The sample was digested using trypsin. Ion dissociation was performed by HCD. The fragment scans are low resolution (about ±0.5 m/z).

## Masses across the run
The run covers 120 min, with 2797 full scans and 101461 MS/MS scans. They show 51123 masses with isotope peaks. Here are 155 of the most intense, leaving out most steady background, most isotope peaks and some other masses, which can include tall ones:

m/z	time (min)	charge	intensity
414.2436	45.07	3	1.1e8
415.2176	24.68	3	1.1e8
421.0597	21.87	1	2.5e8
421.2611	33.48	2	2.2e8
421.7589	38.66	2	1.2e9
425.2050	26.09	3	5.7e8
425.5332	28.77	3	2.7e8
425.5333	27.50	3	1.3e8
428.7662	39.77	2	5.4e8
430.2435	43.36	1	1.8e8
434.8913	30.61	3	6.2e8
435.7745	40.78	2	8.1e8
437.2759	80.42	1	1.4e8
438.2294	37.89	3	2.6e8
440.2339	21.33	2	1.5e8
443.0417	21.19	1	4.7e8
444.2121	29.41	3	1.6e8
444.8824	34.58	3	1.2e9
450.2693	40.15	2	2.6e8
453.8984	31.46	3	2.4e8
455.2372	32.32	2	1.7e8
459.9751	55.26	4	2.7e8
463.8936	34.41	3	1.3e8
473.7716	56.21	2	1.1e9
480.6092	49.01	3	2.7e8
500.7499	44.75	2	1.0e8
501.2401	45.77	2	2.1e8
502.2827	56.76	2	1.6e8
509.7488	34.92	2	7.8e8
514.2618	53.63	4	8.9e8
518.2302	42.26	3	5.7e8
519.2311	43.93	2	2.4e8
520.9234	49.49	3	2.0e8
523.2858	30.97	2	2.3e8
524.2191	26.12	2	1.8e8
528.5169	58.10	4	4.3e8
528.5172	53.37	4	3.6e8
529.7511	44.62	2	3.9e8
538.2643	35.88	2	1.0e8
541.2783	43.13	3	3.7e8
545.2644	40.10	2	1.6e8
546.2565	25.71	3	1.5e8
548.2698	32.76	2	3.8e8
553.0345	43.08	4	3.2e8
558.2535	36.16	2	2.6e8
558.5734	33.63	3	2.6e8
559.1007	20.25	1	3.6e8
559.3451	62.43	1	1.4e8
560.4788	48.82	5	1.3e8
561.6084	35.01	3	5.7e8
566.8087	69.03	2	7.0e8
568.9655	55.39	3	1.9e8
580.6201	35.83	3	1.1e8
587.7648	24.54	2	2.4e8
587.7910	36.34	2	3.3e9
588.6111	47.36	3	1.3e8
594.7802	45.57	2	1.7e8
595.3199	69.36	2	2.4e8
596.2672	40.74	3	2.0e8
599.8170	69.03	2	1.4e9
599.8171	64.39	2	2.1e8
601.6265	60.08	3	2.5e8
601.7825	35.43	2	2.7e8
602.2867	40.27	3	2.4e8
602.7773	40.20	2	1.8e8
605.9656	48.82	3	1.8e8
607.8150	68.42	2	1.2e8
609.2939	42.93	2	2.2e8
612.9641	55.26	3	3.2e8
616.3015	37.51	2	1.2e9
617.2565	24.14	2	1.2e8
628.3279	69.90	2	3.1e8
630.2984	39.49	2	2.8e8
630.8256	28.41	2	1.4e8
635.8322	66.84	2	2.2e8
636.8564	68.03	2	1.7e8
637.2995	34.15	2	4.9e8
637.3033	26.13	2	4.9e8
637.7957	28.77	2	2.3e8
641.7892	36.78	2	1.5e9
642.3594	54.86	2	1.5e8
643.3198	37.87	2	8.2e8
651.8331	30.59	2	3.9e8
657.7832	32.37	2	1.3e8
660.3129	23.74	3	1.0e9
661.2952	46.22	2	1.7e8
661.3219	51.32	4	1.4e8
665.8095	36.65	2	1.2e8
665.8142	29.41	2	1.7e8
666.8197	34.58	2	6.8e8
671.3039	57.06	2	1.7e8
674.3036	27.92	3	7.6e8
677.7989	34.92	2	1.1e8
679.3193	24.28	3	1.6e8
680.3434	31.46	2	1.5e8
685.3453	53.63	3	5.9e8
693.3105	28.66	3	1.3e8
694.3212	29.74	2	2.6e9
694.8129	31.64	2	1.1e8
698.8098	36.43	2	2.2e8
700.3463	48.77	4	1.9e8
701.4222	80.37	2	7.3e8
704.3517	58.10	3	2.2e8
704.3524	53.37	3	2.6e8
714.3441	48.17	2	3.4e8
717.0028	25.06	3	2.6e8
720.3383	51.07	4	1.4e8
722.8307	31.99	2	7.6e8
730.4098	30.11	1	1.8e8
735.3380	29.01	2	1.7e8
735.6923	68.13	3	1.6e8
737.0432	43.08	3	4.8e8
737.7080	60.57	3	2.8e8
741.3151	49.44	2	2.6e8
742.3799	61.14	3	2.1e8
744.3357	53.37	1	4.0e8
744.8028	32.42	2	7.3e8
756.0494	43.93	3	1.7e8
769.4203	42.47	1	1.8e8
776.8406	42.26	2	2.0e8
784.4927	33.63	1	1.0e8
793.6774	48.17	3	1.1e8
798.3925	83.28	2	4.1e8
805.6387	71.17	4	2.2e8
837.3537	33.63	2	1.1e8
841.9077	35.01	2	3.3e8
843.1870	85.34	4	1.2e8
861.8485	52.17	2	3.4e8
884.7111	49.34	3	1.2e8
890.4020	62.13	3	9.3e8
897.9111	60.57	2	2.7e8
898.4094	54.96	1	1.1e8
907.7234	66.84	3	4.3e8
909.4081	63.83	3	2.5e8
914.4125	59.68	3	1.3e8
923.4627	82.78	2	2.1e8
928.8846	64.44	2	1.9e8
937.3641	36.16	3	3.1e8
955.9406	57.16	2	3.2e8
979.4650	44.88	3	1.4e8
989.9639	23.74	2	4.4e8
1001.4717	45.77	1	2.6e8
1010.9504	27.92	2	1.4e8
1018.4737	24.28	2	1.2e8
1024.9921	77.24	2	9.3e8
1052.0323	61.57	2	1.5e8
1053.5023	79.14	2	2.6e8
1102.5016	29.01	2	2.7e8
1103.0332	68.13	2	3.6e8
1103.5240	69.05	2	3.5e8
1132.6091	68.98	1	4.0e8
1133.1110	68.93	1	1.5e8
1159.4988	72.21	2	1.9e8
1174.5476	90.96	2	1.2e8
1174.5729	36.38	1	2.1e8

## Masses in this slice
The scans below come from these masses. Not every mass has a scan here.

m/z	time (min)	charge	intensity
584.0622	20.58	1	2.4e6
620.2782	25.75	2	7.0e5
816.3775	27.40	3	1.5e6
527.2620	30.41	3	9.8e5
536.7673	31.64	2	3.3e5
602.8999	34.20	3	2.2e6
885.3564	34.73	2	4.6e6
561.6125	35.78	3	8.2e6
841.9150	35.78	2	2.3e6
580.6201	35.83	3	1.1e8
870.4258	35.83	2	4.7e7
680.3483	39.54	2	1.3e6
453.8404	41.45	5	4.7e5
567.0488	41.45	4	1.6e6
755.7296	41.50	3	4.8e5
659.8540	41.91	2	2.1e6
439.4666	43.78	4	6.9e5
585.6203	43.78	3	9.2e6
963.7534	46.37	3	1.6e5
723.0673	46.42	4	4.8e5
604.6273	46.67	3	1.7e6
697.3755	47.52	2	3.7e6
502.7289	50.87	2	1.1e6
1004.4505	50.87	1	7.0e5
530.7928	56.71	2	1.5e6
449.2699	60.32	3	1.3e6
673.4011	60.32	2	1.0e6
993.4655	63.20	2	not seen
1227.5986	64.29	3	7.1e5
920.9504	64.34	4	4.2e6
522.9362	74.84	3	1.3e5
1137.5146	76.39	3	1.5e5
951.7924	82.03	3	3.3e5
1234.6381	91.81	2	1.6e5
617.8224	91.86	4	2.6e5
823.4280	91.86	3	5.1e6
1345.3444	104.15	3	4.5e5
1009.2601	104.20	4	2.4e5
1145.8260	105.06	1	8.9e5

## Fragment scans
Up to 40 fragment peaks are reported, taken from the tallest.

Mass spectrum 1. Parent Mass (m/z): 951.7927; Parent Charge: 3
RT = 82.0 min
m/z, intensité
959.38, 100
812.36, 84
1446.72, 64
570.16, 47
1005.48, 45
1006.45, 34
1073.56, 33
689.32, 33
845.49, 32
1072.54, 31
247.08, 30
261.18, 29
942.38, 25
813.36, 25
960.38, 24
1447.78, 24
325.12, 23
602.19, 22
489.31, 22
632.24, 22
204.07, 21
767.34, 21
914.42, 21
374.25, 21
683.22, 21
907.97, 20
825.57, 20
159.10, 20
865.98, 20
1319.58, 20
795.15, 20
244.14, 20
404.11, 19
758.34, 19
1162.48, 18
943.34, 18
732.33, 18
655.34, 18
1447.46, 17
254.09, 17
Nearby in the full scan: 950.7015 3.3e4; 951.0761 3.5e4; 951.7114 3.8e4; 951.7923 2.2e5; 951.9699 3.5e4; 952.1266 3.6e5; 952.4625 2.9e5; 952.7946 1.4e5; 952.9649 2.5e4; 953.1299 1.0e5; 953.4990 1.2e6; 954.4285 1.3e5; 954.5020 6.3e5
First choice: [Carbamidomethyl]-GPDQDIEFIYTAPSSAVC[Carbamidomethyl]GVSLDIGGK, tentative; GPD[Carbamidomethyl]QDIEFIYTAPSSAVC[Carbamidomethyl]GVSLDIGGK, doubtful; GPDQD[Carbamidomethyl]IEFIYTAPSSAVC[Carbamidomethyl]GVSLDIGGK, doubtful
The peaks do not settle the modification site.
What each peak is (top candidate):
ion	m/z
y2	204.07
y3-NH3	244.14
y3	261.18
y4	374.25
y5	489.31
b5	570.16
y6	602.19
y13++	632.24
a6	655.34
b6	683.22
y7	689.32
b7	812.36
b7 isotope	813.36
y9	845.49
b8-NH3	942.38
b8-NH3 isotope	943.34
b8	959.38
b8 isotope	960.38
y10	1005.48
y10 isotope	1006.45
b9	1072.54
b11-NH3	1319.58
y15	1446.72

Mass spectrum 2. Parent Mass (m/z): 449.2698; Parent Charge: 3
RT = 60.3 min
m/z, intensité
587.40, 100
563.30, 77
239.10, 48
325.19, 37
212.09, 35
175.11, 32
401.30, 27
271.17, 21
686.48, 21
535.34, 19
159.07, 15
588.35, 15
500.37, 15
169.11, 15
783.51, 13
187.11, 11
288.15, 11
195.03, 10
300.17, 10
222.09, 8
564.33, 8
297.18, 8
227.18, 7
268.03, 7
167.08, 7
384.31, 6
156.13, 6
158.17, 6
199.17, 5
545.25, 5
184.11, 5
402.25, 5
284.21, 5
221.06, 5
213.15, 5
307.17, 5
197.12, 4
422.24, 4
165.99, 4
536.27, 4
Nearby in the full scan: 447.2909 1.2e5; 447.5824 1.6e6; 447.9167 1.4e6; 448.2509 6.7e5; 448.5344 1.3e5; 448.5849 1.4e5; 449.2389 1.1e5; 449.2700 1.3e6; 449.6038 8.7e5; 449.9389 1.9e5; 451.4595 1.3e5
First choice: THPNLPVSVILR, confident
What each peak is:
ion	m/z
y1-NH3	158.17
y1	175.11
b2-H2O	221.06
b2-NH3	222.09
b2	239.10
y2-NH3	271.17
y2	288.15
y3-NH3	384.31
y3	401.30
y3 isotope	402.25
a4	422.24
y4	500.37
a5	535.34
b5	563.30
b5 isotope	564.33
y5	587.40
y5 isotope	588.35
y6	686.48
y7	783.51

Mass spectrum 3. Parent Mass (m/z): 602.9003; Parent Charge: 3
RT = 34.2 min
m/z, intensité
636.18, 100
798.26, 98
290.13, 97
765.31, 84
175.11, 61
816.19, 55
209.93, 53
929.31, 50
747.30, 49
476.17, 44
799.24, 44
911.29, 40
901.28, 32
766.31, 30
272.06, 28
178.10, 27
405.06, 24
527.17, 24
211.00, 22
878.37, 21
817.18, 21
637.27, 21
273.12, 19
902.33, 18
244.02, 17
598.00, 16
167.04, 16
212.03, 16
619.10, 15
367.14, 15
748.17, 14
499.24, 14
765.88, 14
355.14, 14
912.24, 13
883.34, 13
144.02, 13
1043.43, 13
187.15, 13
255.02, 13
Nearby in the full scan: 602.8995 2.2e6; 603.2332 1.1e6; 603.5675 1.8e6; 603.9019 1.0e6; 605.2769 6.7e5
First choice: [Carbamidomethyl]-EC[Carbamidomethyl]C[Carbamidomethyl]HGDLLEC[Carbamidomethyl]ADDR, leaning
What each peak is:
ion	m/z
y1	175.11
b1	187.15
y2-H2O	272.06
y2	290.13
y3	405.06
y4	476.17
y5	636.18
y5 isotope	637.27
y6-H2O	747.30
y6-H2O isotope	748.17
y6	765.31
b6-H2O	798.26
b6-H2O isotope	799.24
b6	816.19
b6 isotope	817.18
y7	878.37
b7-H2O	911.29
b7-H2O isotope	912.24
b7	929.31

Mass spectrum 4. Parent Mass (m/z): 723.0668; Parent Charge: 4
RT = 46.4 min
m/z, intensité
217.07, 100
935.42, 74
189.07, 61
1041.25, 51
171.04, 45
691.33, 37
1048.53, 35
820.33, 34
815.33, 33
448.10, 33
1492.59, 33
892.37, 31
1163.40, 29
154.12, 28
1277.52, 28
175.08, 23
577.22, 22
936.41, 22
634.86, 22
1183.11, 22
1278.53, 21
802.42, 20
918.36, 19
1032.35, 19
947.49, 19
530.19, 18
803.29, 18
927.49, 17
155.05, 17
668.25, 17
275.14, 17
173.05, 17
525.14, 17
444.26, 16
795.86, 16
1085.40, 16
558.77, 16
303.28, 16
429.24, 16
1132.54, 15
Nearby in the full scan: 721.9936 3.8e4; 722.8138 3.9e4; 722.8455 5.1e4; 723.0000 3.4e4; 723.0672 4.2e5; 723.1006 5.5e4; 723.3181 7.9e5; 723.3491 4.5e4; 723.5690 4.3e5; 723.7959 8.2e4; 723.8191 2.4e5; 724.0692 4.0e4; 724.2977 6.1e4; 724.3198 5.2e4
First choice: SEAGYGPFGQEHHSQTQLDENESWR, confident
What each peak is:
ion	m/z
b4++	173.05
y1	175.08
a2	189.07
b2	217.07
y3	448.10
y4	577.22
y5	691.33
y13++	815.33
y6	820.33
y7-NH3	918.36
y7	935.42
y7 isotope	936.41
y17++	1041.25
y8	1048.53
y19++	1163.40
y10	1277.52
y10 isotope	1278.53
y12	1492.59

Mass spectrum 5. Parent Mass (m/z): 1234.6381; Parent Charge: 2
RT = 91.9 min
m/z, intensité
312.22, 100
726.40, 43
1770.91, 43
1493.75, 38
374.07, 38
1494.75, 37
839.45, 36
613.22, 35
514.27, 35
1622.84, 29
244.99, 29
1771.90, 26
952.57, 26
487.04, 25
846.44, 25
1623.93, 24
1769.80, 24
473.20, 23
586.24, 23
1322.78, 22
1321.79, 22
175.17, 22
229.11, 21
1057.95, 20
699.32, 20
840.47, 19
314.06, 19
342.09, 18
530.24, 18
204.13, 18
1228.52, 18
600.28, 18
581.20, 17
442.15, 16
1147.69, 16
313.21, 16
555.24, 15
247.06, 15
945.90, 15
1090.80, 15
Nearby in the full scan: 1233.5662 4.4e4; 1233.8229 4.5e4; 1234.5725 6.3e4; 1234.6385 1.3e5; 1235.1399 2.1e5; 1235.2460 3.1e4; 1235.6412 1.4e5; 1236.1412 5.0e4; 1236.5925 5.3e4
First choice: ILDEEVFEGDIQQLLLVSDHR, confident
What each peak is:
ion	m/z
y1	175.17
y2	312.22
b3	342.09
y4	514.27
b5	600.28
y5	613.22
b6	699.32
y6	726.40
y7	839.45
y7 isotope	840.47
b7	846.44
y8	952.57
b20++ or b10	1147.69
y11	1321.79
y11 isotope	1322.78
y13	1493.75
y13 isotope	1494.75
y14	1622.84
y14 isotope	1623.93
y15	1769.80

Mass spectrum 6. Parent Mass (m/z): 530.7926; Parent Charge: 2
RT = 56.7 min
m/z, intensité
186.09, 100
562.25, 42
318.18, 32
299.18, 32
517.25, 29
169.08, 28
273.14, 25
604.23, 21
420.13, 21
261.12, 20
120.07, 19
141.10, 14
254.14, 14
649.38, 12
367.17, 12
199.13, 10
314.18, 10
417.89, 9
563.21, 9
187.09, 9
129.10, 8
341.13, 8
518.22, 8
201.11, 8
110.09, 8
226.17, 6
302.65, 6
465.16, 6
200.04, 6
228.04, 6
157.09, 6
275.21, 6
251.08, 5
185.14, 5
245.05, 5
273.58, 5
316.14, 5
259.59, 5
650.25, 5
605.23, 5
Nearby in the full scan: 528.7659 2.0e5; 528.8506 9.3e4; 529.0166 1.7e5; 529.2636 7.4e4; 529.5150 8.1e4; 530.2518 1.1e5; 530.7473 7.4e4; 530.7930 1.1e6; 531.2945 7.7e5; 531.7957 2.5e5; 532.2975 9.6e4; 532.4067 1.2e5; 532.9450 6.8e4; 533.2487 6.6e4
First choice: ANLLSPFGKN, confident
What each peak is:
ion	m/z
imm(F)	120.07
b2-NH3	169.08
b2	186.09
y2	261.12
b3	299.18
y3	318.18
y4	465.16
y5	562.25
y5 isotope	563.21
y6	649.38
y6 isotope	650.25

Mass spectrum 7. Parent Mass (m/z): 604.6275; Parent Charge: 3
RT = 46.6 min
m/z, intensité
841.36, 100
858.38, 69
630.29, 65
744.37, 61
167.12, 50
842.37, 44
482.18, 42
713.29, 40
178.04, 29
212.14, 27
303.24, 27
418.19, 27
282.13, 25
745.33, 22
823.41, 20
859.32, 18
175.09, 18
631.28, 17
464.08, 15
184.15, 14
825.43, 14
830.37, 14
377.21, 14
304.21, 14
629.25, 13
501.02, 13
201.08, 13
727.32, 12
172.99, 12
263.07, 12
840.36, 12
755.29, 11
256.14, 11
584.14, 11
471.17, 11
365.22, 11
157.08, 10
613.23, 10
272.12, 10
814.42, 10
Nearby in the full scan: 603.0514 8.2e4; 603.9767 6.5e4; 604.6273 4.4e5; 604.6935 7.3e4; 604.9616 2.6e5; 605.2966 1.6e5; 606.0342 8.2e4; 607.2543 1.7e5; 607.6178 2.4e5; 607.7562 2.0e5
First choice: [Carbamidomethyl]-HSTVFDNLPNPDDRK, tentative; H[Carbamidomethyl]STVFDNLPNPDDRK, doubtful
The peaks do not settle the modification site.
What each peak is (top candidate):
ion	m/z
a1	167.12
b2	282.13
y2	303.24
b3-H2O	365.22
y3	418.19
b4	482.18
y5-NH3	613.23
b5	629.25
y5	630.29
y5 isotope	631.28
y6-NH3 or b6-NH3	727.32
y6	744.37
y6 isotope	745.33
b13++	755.29
y7-H2O	823.41
b7-H2O	840.36
y7	841.36
y7 isotope	842.37
b7	858.38
b7 isotope	859.32

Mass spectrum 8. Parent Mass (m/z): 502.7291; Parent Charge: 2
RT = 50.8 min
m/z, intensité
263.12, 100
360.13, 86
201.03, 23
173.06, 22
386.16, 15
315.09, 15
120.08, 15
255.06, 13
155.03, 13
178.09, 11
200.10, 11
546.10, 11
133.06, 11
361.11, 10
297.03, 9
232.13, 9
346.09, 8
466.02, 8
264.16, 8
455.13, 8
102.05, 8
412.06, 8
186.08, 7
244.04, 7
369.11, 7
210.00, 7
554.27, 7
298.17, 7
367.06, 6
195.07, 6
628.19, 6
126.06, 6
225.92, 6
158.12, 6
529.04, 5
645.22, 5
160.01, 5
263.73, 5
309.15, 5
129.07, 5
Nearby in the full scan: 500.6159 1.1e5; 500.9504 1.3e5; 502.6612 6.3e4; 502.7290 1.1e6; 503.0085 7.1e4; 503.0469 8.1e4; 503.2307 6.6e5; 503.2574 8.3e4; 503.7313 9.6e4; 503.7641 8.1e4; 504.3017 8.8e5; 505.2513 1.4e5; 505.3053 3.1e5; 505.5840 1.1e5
First choice: AENAC[Carbamidomethyl]VPPF, confident
What each peak is:
ion	m/z
imm(F)	120.08
a2	173.06
b2	201.03
y2	263.12
b3-H2O	297.03
b3	315.09
y3	360.13
y3 isotope	361.11
b4-NH3	369.11
b4	386.16
b5-NH3	529.04
b5	546.10
b6-NH3	628.19
b6	645.22

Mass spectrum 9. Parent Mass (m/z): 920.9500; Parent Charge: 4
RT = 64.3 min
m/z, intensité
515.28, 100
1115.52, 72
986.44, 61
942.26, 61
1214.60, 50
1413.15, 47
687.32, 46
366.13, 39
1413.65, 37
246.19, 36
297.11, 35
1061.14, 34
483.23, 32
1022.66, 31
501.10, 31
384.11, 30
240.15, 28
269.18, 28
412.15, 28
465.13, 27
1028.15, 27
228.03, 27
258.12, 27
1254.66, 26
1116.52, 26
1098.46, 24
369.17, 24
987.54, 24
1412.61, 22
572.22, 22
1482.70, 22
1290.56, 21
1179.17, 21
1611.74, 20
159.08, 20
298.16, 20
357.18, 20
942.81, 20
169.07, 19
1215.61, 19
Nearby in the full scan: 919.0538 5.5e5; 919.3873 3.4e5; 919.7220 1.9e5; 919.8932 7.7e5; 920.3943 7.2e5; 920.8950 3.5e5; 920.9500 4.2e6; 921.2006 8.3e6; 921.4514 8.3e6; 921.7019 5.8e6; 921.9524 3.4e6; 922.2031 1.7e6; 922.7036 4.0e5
First choice: EGGASVVQEPELEGSRQELDVEKVEGELGDGPDVK, fairly confident
What each peak is:
ion	m/z
a2	159.08
b2-H2O	169.07
y2	246.19
y5++	258.12
b4-H2O	297.11
b5-H2O	384.11
y9++	465.13
b6-H2O	483.23
b6	501.10
y5	515.28
a7	572.22
y7	687.32
b18++ or y26+++	942.26
y10	986.44
y10 isotope	987.54
y28+++	1028.15
y29+++	1061.14
y11-NH3	1098.46
y11	1115.52
y11 isotope	1116.52
y12	1214.60
y12 isotope	1215.61
y24-H2O++	1290.56
y26++	1413.15

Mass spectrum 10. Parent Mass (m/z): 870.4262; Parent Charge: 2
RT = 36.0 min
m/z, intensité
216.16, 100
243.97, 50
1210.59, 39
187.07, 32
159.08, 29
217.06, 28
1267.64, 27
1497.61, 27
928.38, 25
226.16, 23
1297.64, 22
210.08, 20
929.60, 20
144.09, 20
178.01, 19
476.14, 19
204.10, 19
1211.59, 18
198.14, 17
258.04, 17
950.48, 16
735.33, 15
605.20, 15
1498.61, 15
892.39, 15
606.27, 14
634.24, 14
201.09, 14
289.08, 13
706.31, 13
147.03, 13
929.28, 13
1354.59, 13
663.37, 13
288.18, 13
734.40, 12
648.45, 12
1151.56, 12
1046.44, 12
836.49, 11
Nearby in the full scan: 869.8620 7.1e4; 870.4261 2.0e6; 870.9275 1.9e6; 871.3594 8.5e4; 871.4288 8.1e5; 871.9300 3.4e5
First choice: SVAESPQLH[Carbamidomethyl]EEESLK, leaning
What each peak is:
ion	m/z
y1	147.03
a2	159.08
b2	187.07
b3	258.04
y4	476.14
y5	605.20
y10++	634.24
y6	734.40
y7	928.38
y7 isotope	929.28
y9-H2O	1151.56

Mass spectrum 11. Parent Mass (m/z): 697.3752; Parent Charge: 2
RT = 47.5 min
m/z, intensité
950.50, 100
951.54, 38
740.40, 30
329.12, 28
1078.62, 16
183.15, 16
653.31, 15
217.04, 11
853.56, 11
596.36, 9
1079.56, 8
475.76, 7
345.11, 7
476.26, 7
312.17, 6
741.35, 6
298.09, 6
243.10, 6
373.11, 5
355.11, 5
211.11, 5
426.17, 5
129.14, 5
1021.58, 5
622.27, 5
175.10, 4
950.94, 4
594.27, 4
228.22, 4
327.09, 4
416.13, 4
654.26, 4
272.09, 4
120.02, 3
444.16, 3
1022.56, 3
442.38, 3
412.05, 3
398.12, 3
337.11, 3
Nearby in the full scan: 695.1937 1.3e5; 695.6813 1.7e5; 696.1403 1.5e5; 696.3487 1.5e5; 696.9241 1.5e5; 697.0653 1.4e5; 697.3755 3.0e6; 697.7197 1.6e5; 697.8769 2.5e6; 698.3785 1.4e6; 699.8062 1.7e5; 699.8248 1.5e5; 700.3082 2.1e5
First choice: TDVGAPISGPGIPGR, confident
What each peak is:
ion	m/z
y1	175.10
b2	217.04
b3-H2O	298.09
y3-NH3	312.17
y7++	327.09
y3	329.12
a4	345.11
b4-H2O	355.11
b4	373.11
a5	416.13
b5-H2O	426.17
y4	442.38
b5	444.16
y10++	475.76
y6	596.36
y7	653.31
y8	740.40
b8	741.35
y9	853.56
y10	950.50
y11	1021.58
y11 isotope	1022.56
y12	1078.62
y12 isotope	1079.56

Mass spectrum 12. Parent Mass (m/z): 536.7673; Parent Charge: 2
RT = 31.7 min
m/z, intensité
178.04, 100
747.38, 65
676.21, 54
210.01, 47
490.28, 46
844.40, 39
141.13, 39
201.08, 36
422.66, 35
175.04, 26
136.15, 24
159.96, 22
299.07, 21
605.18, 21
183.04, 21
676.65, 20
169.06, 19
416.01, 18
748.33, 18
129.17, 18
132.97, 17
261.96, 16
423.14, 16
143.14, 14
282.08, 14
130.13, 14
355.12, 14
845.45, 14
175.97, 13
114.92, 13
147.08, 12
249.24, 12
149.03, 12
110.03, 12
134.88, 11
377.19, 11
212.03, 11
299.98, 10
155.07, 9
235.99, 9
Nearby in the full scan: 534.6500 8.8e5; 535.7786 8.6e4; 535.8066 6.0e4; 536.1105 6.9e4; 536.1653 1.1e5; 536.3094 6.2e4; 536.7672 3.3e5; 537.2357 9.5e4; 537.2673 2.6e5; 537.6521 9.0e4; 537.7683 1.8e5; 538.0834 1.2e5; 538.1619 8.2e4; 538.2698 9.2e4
First choice: EVPAADLSDR, confident
What each peak is:
ion	m/z
y1	175.04
a2	201.08
y3	377.19
y8++	422.66
y4	490.28
y5	605.18
y6	676.21
y7	747.38
y7 isotope	748.33
y8	844.40
y8 isotope	845.45

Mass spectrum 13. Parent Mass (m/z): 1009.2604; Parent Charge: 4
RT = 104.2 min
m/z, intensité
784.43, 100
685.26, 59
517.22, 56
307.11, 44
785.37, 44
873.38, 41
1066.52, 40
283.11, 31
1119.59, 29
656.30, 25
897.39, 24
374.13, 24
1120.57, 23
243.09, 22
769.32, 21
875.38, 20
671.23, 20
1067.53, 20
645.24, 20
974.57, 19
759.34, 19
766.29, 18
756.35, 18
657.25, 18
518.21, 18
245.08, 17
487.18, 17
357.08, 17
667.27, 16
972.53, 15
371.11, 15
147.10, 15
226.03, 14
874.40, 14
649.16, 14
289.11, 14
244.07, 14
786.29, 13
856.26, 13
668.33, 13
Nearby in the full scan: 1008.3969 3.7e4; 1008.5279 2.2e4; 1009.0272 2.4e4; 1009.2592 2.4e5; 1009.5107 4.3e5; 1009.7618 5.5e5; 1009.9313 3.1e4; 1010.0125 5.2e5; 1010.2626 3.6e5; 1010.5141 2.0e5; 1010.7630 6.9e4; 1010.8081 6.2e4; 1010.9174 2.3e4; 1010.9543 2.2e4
First choice: LHTDAFVPGQPFELQFLVLENEYQVFVNNKPIC[Carbamidomethyl]Q, fairly confident
What each peak is:
ion	m/z
y1	147.10
y2-H2O	289.11
y2	307.11
y4	517.22
y4 isotope	518.21
y5	645.24
b12++	656.30
b6-H2O	667.27
b6	685.26
a7	756.35
y6	759.34
b7-H2O	766.29
b7	784.43
b7 isotope	785.37
y7	873.38
y7 isotope	874.40
y8	972.53
b10	1066.52
b10 isotope	1067.53
y9	1119.59
y9 isotope	1120.57

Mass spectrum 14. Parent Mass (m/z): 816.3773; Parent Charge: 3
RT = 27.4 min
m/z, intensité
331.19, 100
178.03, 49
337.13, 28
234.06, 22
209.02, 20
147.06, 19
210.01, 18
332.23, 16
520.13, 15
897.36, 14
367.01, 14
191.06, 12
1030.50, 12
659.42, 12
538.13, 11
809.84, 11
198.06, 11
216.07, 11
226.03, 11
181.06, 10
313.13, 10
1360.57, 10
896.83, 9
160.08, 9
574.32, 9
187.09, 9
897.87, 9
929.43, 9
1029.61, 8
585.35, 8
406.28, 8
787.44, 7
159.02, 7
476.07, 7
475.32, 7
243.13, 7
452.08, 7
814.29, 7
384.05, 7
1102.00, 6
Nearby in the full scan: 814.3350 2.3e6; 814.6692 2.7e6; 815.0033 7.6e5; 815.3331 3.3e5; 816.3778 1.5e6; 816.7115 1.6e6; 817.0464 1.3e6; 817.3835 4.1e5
First choice: EPQNSVSSEETDDNKQNTLPSK, fairly confident
What each peak is:
ion	m/z
y1	147.06
b3++	178.03
b2-H2O	209.02
y2-H2O	216.07
y2	234.06
y3-H2O	313.13
y3	331.19
b3-H2O	337.13
b4-NH3	452.08
b5-H2O	538.13
y6	659.42
y7	787.44
y14++	809.84
y16++	897.36
y9	1029.61
y20-H2O++	1102.00
y12	1360.57

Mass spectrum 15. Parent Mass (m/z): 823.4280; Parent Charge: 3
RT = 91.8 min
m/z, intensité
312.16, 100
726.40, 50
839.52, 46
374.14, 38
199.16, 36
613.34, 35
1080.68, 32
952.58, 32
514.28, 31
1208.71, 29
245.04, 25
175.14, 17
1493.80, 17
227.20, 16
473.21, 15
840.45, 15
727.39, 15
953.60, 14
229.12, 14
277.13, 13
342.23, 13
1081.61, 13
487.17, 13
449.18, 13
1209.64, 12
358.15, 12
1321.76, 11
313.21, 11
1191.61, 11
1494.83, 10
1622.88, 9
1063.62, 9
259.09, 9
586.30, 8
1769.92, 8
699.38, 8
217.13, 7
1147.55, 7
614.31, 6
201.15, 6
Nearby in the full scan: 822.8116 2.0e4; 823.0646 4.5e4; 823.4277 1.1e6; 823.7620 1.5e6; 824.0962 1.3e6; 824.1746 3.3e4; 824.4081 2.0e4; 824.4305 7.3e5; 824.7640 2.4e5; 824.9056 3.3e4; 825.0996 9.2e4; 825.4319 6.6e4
Same neutral mass as scan 5, at another charge and at about the same time. The peaks in common include that scan's y5, y6, y7, y8, y11, y13, y14 and y15.
First choice: ILDEEVFEGDIQQLLLVSDHR, confident
What each peak is:
ion	m/z
y1	175.14
a2	199.16
b2	227.20
y2	312.16
b3	342.23
y4	514.28
y5	613.34
y5 isotope	614.31
b6	699.38
y6	726.40
y6 isotope	727.39
y7	839.52
y7 isotope	840.45
y8	952.58
y8 isotope	953.60
y9-NH3	1063.62
y9	1080.68
y9 isotope	1081.61
b10	1147.55
y10-NH3	1191.61
y10	1208.71
y10 isotope	1209.64
y11	1321.76
y13	1493.80
y13 isotope	1494.83
y14	1622.88
y15	1769.92

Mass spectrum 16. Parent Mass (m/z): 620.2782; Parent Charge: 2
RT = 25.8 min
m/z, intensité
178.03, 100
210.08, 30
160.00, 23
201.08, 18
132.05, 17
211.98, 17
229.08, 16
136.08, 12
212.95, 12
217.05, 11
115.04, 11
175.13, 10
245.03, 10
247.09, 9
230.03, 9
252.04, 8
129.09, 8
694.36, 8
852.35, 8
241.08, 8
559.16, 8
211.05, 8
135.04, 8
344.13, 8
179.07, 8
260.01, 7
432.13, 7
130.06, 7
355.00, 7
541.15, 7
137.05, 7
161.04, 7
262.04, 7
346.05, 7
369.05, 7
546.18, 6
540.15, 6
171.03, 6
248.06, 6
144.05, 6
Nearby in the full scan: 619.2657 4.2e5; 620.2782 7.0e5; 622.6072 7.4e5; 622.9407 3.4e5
First choice: EEESAYVAGER, leaning
What each peak is:
ion	m/z
imm(Y)	136.08
y1	175.13
b2-H2O	241.08
y3-NH3	344.13
y4	432.13
b5	546.18
y6	694.36
y8	852.35

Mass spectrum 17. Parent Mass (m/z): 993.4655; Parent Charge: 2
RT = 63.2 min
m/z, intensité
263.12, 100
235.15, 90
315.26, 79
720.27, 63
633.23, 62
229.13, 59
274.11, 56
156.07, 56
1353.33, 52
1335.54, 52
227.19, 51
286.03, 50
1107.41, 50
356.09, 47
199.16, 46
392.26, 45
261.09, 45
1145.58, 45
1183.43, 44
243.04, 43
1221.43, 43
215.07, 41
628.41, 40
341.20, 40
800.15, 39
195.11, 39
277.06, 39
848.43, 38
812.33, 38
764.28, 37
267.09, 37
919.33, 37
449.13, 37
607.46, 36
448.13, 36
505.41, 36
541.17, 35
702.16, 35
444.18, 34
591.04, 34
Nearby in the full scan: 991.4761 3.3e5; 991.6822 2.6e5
First choice: YVELFLNSTAGASGGAYEH, confident
What each peak is:
ion	m/z
y1	156.07
a2	235.15
b2	263.12
b3	392.26
y3	448.13
y6	633.23
y7	720.27
y9	848.43
y10	919.33
y12	1107.41
y13	1221.43

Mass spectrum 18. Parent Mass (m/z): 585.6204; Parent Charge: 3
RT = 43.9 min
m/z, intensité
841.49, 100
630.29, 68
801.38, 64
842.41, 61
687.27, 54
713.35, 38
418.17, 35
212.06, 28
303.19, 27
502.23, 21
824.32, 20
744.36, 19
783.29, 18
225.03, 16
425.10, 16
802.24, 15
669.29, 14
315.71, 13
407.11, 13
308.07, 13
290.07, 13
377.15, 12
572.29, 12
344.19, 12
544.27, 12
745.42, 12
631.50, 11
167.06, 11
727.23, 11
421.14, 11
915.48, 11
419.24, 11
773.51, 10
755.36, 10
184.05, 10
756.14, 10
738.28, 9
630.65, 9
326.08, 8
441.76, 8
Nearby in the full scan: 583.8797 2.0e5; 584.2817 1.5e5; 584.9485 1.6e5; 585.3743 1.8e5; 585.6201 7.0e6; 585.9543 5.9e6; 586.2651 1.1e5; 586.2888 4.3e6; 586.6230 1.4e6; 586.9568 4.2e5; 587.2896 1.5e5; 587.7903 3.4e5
First choice: HSTVFDNLPNPDDRK, confident
What each peak is:
ion	m/z
b2	225.03
y2	303.19
b3-H2O	308.07
y5++	315.71
b3	326.08
b6++	344.19
b4-H2O	407.11
y3	418.17
y3 isotope	419.24
y7++	421.14
b4	425.10
a5	544.27
b5	572.29
y5	630.29
b12++ or b6-H2O	669.29
b6	687.27
b13++ or y6-NH3	727.23
y6	744.36
y6 isotope	745.42
b7-H2O	783.29
b7	801.38
b7 isotope	802.24
y7-NH3	824.32
y7	841.49
y7 isotope	842.41

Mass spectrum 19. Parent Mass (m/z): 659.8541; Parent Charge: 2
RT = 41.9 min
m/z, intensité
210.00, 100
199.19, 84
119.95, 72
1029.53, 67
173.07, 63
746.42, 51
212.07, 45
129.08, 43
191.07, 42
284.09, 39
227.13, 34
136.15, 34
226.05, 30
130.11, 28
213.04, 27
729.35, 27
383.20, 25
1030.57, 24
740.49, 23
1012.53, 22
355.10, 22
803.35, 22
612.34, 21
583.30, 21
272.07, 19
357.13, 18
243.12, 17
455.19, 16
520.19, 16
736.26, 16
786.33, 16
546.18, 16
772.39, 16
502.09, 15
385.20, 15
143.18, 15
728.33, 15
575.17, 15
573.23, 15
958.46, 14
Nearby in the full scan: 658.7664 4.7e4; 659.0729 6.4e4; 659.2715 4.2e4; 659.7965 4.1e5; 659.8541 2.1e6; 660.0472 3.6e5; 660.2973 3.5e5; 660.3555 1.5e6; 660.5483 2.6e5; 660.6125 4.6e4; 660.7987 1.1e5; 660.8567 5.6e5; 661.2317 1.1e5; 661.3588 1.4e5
First choice: LLNNKYPDAVAT, confident
What each peak is:
ion	m/z
y1	119.95
imm(Y)	136.15
y2	191.07
a2	199.19
b2	227.13
y3-H2O	272.07
b4	455.19
y6	573.23
b5	583.30
b6-H2O	728.33
b6-NH3	729.35
y7	736.26
b6	746.42
b8	958.46
b9-NH3	1012.53
b9	1029.53
b9 isotope	1030.57

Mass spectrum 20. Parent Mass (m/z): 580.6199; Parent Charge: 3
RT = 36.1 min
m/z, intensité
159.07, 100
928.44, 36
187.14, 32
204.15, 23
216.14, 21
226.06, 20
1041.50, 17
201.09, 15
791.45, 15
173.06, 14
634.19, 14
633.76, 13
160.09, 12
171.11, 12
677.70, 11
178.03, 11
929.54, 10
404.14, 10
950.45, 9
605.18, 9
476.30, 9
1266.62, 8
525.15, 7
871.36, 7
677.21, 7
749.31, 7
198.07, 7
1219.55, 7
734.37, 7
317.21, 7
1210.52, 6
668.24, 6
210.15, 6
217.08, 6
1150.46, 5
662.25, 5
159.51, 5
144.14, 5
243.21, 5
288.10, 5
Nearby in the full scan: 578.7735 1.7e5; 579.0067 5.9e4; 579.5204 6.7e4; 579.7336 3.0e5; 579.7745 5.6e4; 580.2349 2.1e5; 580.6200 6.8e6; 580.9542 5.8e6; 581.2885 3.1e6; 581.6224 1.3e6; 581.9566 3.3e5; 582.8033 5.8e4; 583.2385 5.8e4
First choice: no peptide assigned

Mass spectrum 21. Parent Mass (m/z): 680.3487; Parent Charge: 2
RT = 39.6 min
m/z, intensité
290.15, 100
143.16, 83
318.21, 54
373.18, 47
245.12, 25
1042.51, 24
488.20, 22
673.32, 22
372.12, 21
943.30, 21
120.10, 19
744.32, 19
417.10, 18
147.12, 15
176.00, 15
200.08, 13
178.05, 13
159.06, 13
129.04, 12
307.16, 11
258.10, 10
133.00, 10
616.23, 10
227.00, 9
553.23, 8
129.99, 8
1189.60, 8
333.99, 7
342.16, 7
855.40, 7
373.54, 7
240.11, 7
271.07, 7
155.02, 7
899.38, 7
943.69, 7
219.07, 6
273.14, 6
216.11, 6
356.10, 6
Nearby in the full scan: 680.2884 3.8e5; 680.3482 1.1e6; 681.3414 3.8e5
First choice: [Carbamidomethyl]-LFVAQAGGADPEK, fairly confident
What each peak is:
ion	m/z
imm(F)	120.10
y1-H2O	129.04
a1	143.16
y1	147.12
y2-H2O	258.10
a2	290.15
b2	318.21
y3-NH3	356.10
y3	373.18
b3	417.10
y4 or b4	488.20
y6 or b5	616.23
y7	673.32
y8	744.32
y10	943.30
y11	1042.51
y12	1189.60

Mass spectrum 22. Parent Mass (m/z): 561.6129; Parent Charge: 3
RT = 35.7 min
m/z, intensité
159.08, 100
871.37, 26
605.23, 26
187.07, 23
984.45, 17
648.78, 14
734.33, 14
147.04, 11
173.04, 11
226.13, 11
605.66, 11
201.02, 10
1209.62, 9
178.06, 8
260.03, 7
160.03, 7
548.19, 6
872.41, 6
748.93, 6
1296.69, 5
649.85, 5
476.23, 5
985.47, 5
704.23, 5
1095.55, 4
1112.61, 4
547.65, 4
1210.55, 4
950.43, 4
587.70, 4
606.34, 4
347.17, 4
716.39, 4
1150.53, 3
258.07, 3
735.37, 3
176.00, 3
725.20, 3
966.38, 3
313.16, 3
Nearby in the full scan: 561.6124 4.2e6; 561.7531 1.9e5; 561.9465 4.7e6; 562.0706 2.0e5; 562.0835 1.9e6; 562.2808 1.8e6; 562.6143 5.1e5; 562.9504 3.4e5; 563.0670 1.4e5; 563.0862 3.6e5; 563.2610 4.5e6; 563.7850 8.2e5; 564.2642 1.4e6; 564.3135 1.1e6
First choice: SVAESPQLHEEESLK, confident
What each peak is:
ion	m/z
y1	147.04
a2	159.08
b2	187.07
b3	258.07
y2	260.03
y3	347.17
y4	476.23
y5	605.23
y10++	605.66
y11++	648.78
y6-H2O	716.39
y6	734.33
y6 isotope	735.37
y13++	748.93
y7	871.37
y7 isotope	872.41
y8-H2O	966.38
y8	984.45
y8 isotope	985.47
y9-NH3	1095.55
y9	1112.61
y10	1209.62
y10 isotope	1210.55
y11	1296.69

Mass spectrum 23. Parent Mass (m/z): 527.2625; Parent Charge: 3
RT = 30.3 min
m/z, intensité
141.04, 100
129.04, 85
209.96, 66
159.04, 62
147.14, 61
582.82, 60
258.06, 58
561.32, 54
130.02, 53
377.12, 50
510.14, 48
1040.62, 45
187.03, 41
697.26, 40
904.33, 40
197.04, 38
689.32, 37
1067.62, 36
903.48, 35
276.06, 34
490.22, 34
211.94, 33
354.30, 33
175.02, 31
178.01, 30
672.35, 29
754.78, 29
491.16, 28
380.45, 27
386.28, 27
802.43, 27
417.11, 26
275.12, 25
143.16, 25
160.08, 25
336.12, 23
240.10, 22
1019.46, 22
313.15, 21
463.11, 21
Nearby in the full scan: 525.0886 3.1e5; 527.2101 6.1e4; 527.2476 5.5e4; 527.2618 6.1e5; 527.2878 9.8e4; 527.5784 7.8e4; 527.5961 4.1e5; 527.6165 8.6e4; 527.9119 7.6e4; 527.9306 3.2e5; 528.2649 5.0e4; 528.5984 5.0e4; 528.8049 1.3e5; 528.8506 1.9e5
First choice: ADSEHHTLQALTEK, confident
What each peak is:
ion	m/z
y1-H2O	129.04
y1	147.14
a2	159.04
b2	187.03
y2	276.06
y3	377.12
y4	490.22
b9++	510.14
y5	561.32
y6-NH3	672.35
y6	689.32
y12++	697.26
y13++	754.78
y7	802.43
y8	903.48
b9	1019.46
y9	1040.62

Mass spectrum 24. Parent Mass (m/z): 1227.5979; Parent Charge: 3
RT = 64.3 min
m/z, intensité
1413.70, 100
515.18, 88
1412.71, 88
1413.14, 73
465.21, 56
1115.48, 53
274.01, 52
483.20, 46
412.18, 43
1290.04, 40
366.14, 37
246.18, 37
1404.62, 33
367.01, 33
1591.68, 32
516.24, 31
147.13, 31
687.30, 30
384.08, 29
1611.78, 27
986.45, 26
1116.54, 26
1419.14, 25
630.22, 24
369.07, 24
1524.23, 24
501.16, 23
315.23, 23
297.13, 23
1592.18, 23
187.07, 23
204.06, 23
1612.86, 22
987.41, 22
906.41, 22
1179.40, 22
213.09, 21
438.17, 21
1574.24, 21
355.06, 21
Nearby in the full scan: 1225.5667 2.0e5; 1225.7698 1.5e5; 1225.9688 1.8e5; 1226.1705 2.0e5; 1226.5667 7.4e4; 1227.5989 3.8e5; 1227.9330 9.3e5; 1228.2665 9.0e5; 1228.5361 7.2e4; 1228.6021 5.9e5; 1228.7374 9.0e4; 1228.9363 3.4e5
The same neutral mass as scan 9, at another charge and at about the same time. Shared peaks include scan 9's b6, y2, y5, y7, y9++, y10, y11 and y26++.
First choice: EGGASVVQEPELEGSRQELDVEKVEGELGDGPDVK, fairly confident
What each peak is:
ion	m/z
y1	147.13
b2	187.07
y2	246.18
b4-H2O	297.13
b4	315.23
b5-H2O	384.08
y9++	465.21
b6-H2O	483.20
b6	501.16
y5	515.18
y5 isotope	516.24
y6	630.22
y7	687.30
y10	986.45
y11	1115.48
y11 isotope	1116.54
y26++	1412.71

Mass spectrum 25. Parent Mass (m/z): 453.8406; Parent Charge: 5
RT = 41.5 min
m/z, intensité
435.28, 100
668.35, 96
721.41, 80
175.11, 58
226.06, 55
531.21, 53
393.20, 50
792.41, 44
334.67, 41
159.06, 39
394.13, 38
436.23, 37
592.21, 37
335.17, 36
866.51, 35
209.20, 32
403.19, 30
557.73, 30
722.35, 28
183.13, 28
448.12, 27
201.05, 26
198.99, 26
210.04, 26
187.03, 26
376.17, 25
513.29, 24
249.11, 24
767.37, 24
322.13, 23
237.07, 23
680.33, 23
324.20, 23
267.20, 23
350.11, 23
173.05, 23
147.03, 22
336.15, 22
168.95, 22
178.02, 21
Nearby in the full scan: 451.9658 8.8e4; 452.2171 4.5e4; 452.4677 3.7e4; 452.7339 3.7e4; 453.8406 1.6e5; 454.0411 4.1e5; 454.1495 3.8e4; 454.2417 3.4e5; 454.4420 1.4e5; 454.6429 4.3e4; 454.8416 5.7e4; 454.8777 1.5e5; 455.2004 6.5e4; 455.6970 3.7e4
First choice: VSVHVEHPQEASVVVHQVER, fairly confident
What each peak is:
ion	m/z
a2	159.06
y1	175.11
b2	187.03
y5++	334.67
y3	403.19
y4-H2O	513.29
y4	531.21
y5	668.35
y6	767.37
y7	866.51

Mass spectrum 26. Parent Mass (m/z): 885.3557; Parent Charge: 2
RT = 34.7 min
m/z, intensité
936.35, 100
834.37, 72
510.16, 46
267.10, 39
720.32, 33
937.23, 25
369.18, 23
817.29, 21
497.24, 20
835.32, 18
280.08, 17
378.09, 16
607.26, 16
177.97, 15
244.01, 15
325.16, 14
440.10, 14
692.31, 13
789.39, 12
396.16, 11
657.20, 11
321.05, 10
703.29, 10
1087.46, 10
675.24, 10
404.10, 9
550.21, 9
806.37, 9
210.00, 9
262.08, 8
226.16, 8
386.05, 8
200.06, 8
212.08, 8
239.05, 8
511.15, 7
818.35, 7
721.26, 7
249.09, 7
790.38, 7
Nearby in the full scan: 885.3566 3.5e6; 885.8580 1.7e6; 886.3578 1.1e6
First choice: HEENPINPGVDQC[Carbamidomethyl]C[Carbamidomethyl]T, fairly confident
What each peak is:
ion	m/z
a2	239.05
b2-H2O	249.09
y2-H2O	262.08
b2	267.10
y2	280.08
b3-H2O	378.09
b3	396.16
y3	440.10
b4	510.16
b4 isotope	511.15
y4-H2O	550.21
b5	607.26
a6	692.31
b6-NH3	703.29
b6	720.32
b6 isotope	721.26
a7	806.37
b7-NH3	817.29
b7-NH3 isotope	818.35
b7	834.37
b7 isotope	835.32
y8	936.35
y8 isotope	937.23
b10	1087.46

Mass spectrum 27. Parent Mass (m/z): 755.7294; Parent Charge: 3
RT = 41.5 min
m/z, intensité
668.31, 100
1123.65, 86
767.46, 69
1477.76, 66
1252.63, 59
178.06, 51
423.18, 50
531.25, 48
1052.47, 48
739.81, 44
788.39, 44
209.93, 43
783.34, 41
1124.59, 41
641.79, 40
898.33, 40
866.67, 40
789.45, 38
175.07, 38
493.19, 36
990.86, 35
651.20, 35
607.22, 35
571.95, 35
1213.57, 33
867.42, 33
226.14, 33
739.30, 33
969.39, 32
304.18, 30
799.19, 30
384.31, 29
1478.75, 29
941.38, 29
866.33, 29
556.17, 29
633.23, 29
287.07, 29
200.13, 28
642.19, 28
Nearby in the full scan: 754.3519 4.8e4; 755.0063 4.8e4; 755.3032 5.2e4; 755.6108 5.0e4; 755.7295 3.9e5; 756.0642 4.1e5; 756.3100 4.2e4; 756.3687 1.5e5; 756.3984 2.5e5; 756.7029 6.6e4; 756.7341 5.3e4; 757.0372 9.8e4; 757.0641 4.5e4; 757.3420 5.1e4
Same neutral mass as scan 25, at another charge and at about the same time. Recurring here: scan 25's y1, y4, y5, y6 and y7.
First choice: VSVHVEHPQEASVVVHQVER, confident
What each peak is:
ion	m/z
y1	175.07
y2-NH3	287.07
y2	304.18
y6++	384.31
b4	423.18
y13+++	493.19
y4	531.25
b10++	571.95
b11++	607.22
b6-H2O	633.23
b12-H2O++	641.79
b12++ or b6	651.20
y5	668.31
y13++	739.81
y6	767.46
b7	788.39
y14-H2O++ or b15++	799.19
y7	866.33
y17++	990.86
y9	1052.47
y10	1123.65
y10 isotope	1124.59
b11	1213.57
y11	1252.63
y13	1477.76
y13 isotope	1478.75

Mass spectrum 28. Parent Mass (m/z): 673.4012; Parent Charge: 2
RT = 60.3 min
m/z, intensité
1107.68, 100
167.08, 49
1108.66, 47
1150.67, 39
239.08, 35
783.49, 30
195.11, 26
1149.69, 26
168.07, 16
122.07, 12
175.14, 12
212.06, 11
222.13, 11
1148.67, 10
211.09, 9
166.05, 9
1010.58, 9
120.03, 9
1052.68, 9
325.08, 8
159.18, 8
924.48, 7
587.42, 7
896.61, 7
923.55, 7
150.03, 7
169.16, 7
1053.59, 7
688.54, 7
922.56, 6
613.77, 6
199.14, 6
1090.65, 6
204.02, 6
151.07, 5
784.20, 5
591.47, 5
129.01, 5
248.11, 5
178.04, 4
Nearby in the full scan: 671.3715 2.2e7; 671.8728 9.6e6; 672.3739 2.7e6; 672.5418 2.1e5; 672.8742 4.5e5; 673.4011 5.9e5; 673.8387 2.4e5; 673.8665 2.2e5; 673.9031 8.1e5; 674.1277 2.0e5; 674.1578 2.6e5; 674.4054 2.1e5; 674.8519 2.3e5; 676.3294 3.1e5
The same neutral mass as scan 2, at another charge and at about the same time. Shared peaks include scan 2's b2, y1, y5 and y7.
First choice: THPNLPVSVILR, confident
What each peak is:
ion	m/z
y1	175.14
a2	211.09
b2	239.08
y5	587.42
y7	783.49
y8	896.61
y9	1010.58
y10-NH3	1090.65
y10	1107.68
y10 isotope	1108.66

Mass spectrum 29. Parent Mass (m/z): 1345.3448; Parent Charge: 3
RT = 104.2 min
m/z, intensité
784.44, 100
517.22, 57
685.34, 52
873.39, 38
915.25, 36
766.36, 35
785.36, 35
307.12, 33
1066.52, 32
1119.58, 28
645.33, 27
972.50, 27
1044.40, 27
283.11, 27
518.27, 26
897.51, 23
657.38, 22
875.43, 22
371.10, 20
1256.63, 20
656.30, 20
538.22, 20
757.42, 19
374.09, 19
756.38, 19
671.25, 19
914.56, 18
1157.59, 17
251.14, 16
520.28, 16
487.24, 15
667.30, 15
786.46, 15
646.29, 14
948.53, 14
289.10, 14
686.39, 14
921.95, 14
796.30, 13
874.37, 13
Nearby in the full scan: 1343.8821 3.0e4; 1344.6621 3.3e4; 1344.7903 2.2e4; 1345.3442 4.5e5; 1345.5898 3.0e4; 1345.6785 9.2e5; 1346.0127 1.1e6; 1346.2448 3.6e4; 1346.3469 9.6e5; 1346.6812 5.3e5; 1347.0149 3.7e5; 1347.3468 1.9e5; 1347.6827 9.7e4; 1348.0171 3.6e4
Same neutral mass as scan 13, in a different charge state and at about the same time. The peaks in common include scan 13's b10, b12++, y2, y4, y5, y7, y8 and y9.
First choice: LHTDAFVPGQPFELQFLVLENEYQVFVNNKPIC[Carbamidomethyl]Q, fairly confident
What each peak is:
ion	m/z
b2	251.14
y2-H2O	289.10
y2	307.12
y4	517.22
y4 isotope	518.27
b5-H2O	520.28
b5	538.22
y5	645.33
y5 isotope	646.29
b12++	656.30
a6	657.38
b6-H2O	667.30
b6	685.34
b6 isotope	686.39
a7	756.38
b7-H2O	766.36
b7	784.44
b7 isotope	785.36
y7	873.39
y7 isotope	874.37
b16++	914.56
y8	972.50
b10	1066.52
y9	1119.58

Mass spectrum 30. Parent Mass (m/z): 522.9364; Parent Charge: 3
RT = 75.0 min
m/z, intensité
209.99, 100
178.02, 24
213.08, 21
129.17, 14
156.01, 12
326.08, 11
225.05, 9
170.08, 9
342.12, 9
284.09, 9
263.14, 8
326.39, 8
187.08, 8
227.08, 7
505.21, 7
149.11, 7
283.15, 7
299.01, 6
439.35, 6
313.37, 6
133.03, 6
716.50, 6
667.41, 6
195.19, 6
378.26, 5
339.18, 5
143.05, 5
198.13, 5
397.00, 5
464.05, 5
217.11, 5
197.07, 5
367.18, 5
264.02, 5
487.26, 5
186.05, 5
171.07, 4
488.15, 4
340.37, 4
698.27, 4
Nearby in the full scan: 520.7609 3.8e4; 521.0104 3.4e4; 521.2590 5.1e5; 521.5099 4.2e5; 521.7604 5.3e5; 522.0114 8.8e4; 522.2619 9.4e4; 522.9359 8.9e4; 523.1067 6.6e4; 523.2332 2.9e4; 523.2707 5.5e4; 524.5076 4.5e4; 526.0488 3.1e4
First choice: QLAC[Carbamidomethyl]GEGLADLIIGH, confident
What each peak is:
ion	m/z
y1	156.01
y2	213.08
b2-NH3	225.05
b3	313.37
y3	326.08
y4	439.35
y6	667.41
b7	716.50

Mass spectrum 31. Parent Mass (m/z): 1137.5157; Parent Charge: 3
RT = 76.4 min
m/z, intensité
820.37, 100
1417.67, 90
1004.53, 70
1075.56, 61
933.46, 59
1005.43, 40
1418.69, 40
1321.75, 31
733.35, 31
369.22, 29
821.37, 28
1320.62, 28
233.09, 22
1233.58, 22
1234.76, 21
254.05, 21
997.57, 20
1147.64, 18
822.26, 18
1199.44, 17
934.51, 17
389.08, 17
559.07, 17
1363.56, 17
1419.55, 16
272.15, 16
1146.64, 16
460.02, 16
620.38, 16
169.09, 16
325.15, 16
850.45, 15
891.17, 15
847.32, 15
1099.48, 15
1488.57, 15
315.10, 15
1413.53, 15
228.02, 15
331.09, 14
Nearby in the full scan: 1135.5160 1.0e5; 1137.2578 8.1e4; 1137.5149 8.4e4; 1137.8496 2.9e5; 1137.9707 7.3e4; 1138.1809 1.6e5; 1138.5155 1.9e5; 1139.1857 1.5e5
First choice: SDPVGDLAHC[Carbamidomethyl]FYSGTVN[Deamidated]GDPSSAAALSLC[Carbamidomethyl]EGVR, leaning
What each peak is:
ion	m/z
a3	272.15
y3	331.09
y5	620.38
y6	733.35
y7	820.37
y7 isotope	821.37
y8	933.46
y8 isotope	934.51
b19++	997.57
y9	1004.53
y9 isotope	1005.43
y10	1075.56
y11	1146.64
b11	1199.44
y12	1233.58
y12 isotope	1234.76
y13	1320.62
y14	1417.67
y14 isotope	1418.69
b14-H2O	1488.57

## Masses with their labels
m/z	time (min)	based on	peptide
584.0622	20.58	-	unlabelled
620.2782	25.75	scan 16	EEESAYVAGER (uncertain)
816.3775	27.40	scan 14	EPQNSVSSEETDDNKQNTLPSK
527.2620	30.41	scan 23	ADSEHHTLQALTEK
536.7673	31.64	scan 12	EVPAADLSDR
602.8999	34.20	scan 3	[Carbamidomethyl]-EC[Carbamidomethyl]C[Carbamidomethyl]HGDLLEC[Carbamidomethyl]ADDR (uncertain)
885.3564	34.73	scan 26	HEENPINPGVDQC[Carbamidomethyl]C[Carbamidomethyl]T
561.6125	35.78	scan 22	SVAESPQLHEEESLK
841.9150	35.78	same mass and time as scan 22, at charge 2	SVAESPQLHEEESLK
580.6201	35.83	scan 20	unlabelled
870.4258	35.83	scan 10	SVAESPQLH[Carbamidomethyl]EEESLK (uncertain)
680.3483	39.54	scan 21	[Carbamidomethyl]-LFVAQAGGADPEK
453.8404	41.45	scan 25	VSVHVEHPQEASVVVHQVER
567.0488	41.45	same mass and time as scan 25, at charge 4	VSVHVEHPQEASVVVHQVER
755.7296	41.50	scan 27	VSVHVEHPQEASVVVHQVER
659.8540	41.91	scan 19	LLNNKYPDAVAT
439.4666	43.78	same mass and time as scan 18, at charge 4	HSTVFDNLPNPDDRK
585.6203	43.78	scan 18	HSTVFDNLPNPDDRK
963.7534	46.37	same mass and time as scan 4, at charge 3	SEAGYGPFGQEHHSQTQLDENESWR
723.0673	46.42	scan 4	SEAGYGPFGQEHHSQTQLDENESWR
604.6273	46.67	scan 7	[Carbamidomethyl]-HSTVFDNLPNPDDRK (only a guess)
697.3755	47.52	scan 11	TDVGAPISGPGIPGR
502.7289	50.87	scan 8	AENAC[Carbamidomethyl]VPPF
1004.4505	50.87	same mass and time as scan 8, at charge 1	AENAC[Carbamidomethyl]VPPF
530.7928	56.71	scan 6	ANLLSPFGKN
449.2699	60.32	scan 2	THPNLPVSVILR
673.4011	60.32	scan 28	THPNLPVSVILR
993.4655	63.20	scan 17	YVELFLNSTAGASGGAYEH
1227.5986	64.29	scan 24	EGGASVVQEPELEGSRQELDVEKVEGELGDGPDVK
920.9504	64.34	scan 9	EGGASVVQEPELEGSRQELDVEKVEGELGDGPDVK
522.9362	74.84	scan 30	QLAC[Carbamidomethyl]GEGLADLIIGH
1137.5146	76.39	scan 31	SDPVGDLAHC[Carbamidomethyl]FYSGTVN[Deamidated]GDPSSAAALSLC[Carbamidomethyl]EGVR (uncertain)
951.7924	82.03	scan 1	[Carbamidomethyl]-GPDQDIEFIYTAPSSAVC[Carbamidomethyl]GVSLDIGGK (uncertain)
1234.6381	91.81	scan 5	ILDEEVFEGDIQQLLLVSDHR
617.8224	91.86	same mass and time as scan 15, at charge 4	ILDEEVFEGDIQQLLLVSDHR
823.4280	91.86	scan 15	ILDEEVFEGDIQQLLLVSDHR
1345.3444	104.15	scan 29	LHTDAFVPGQPFELQFLVLENEYQVFVNNKPIC[Carbamidomethyl]Q
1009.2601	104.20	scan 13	LHTDAFVPGQPFELQFLVLENEYQVFVNNKPIC[Carbamidomethyl]Q
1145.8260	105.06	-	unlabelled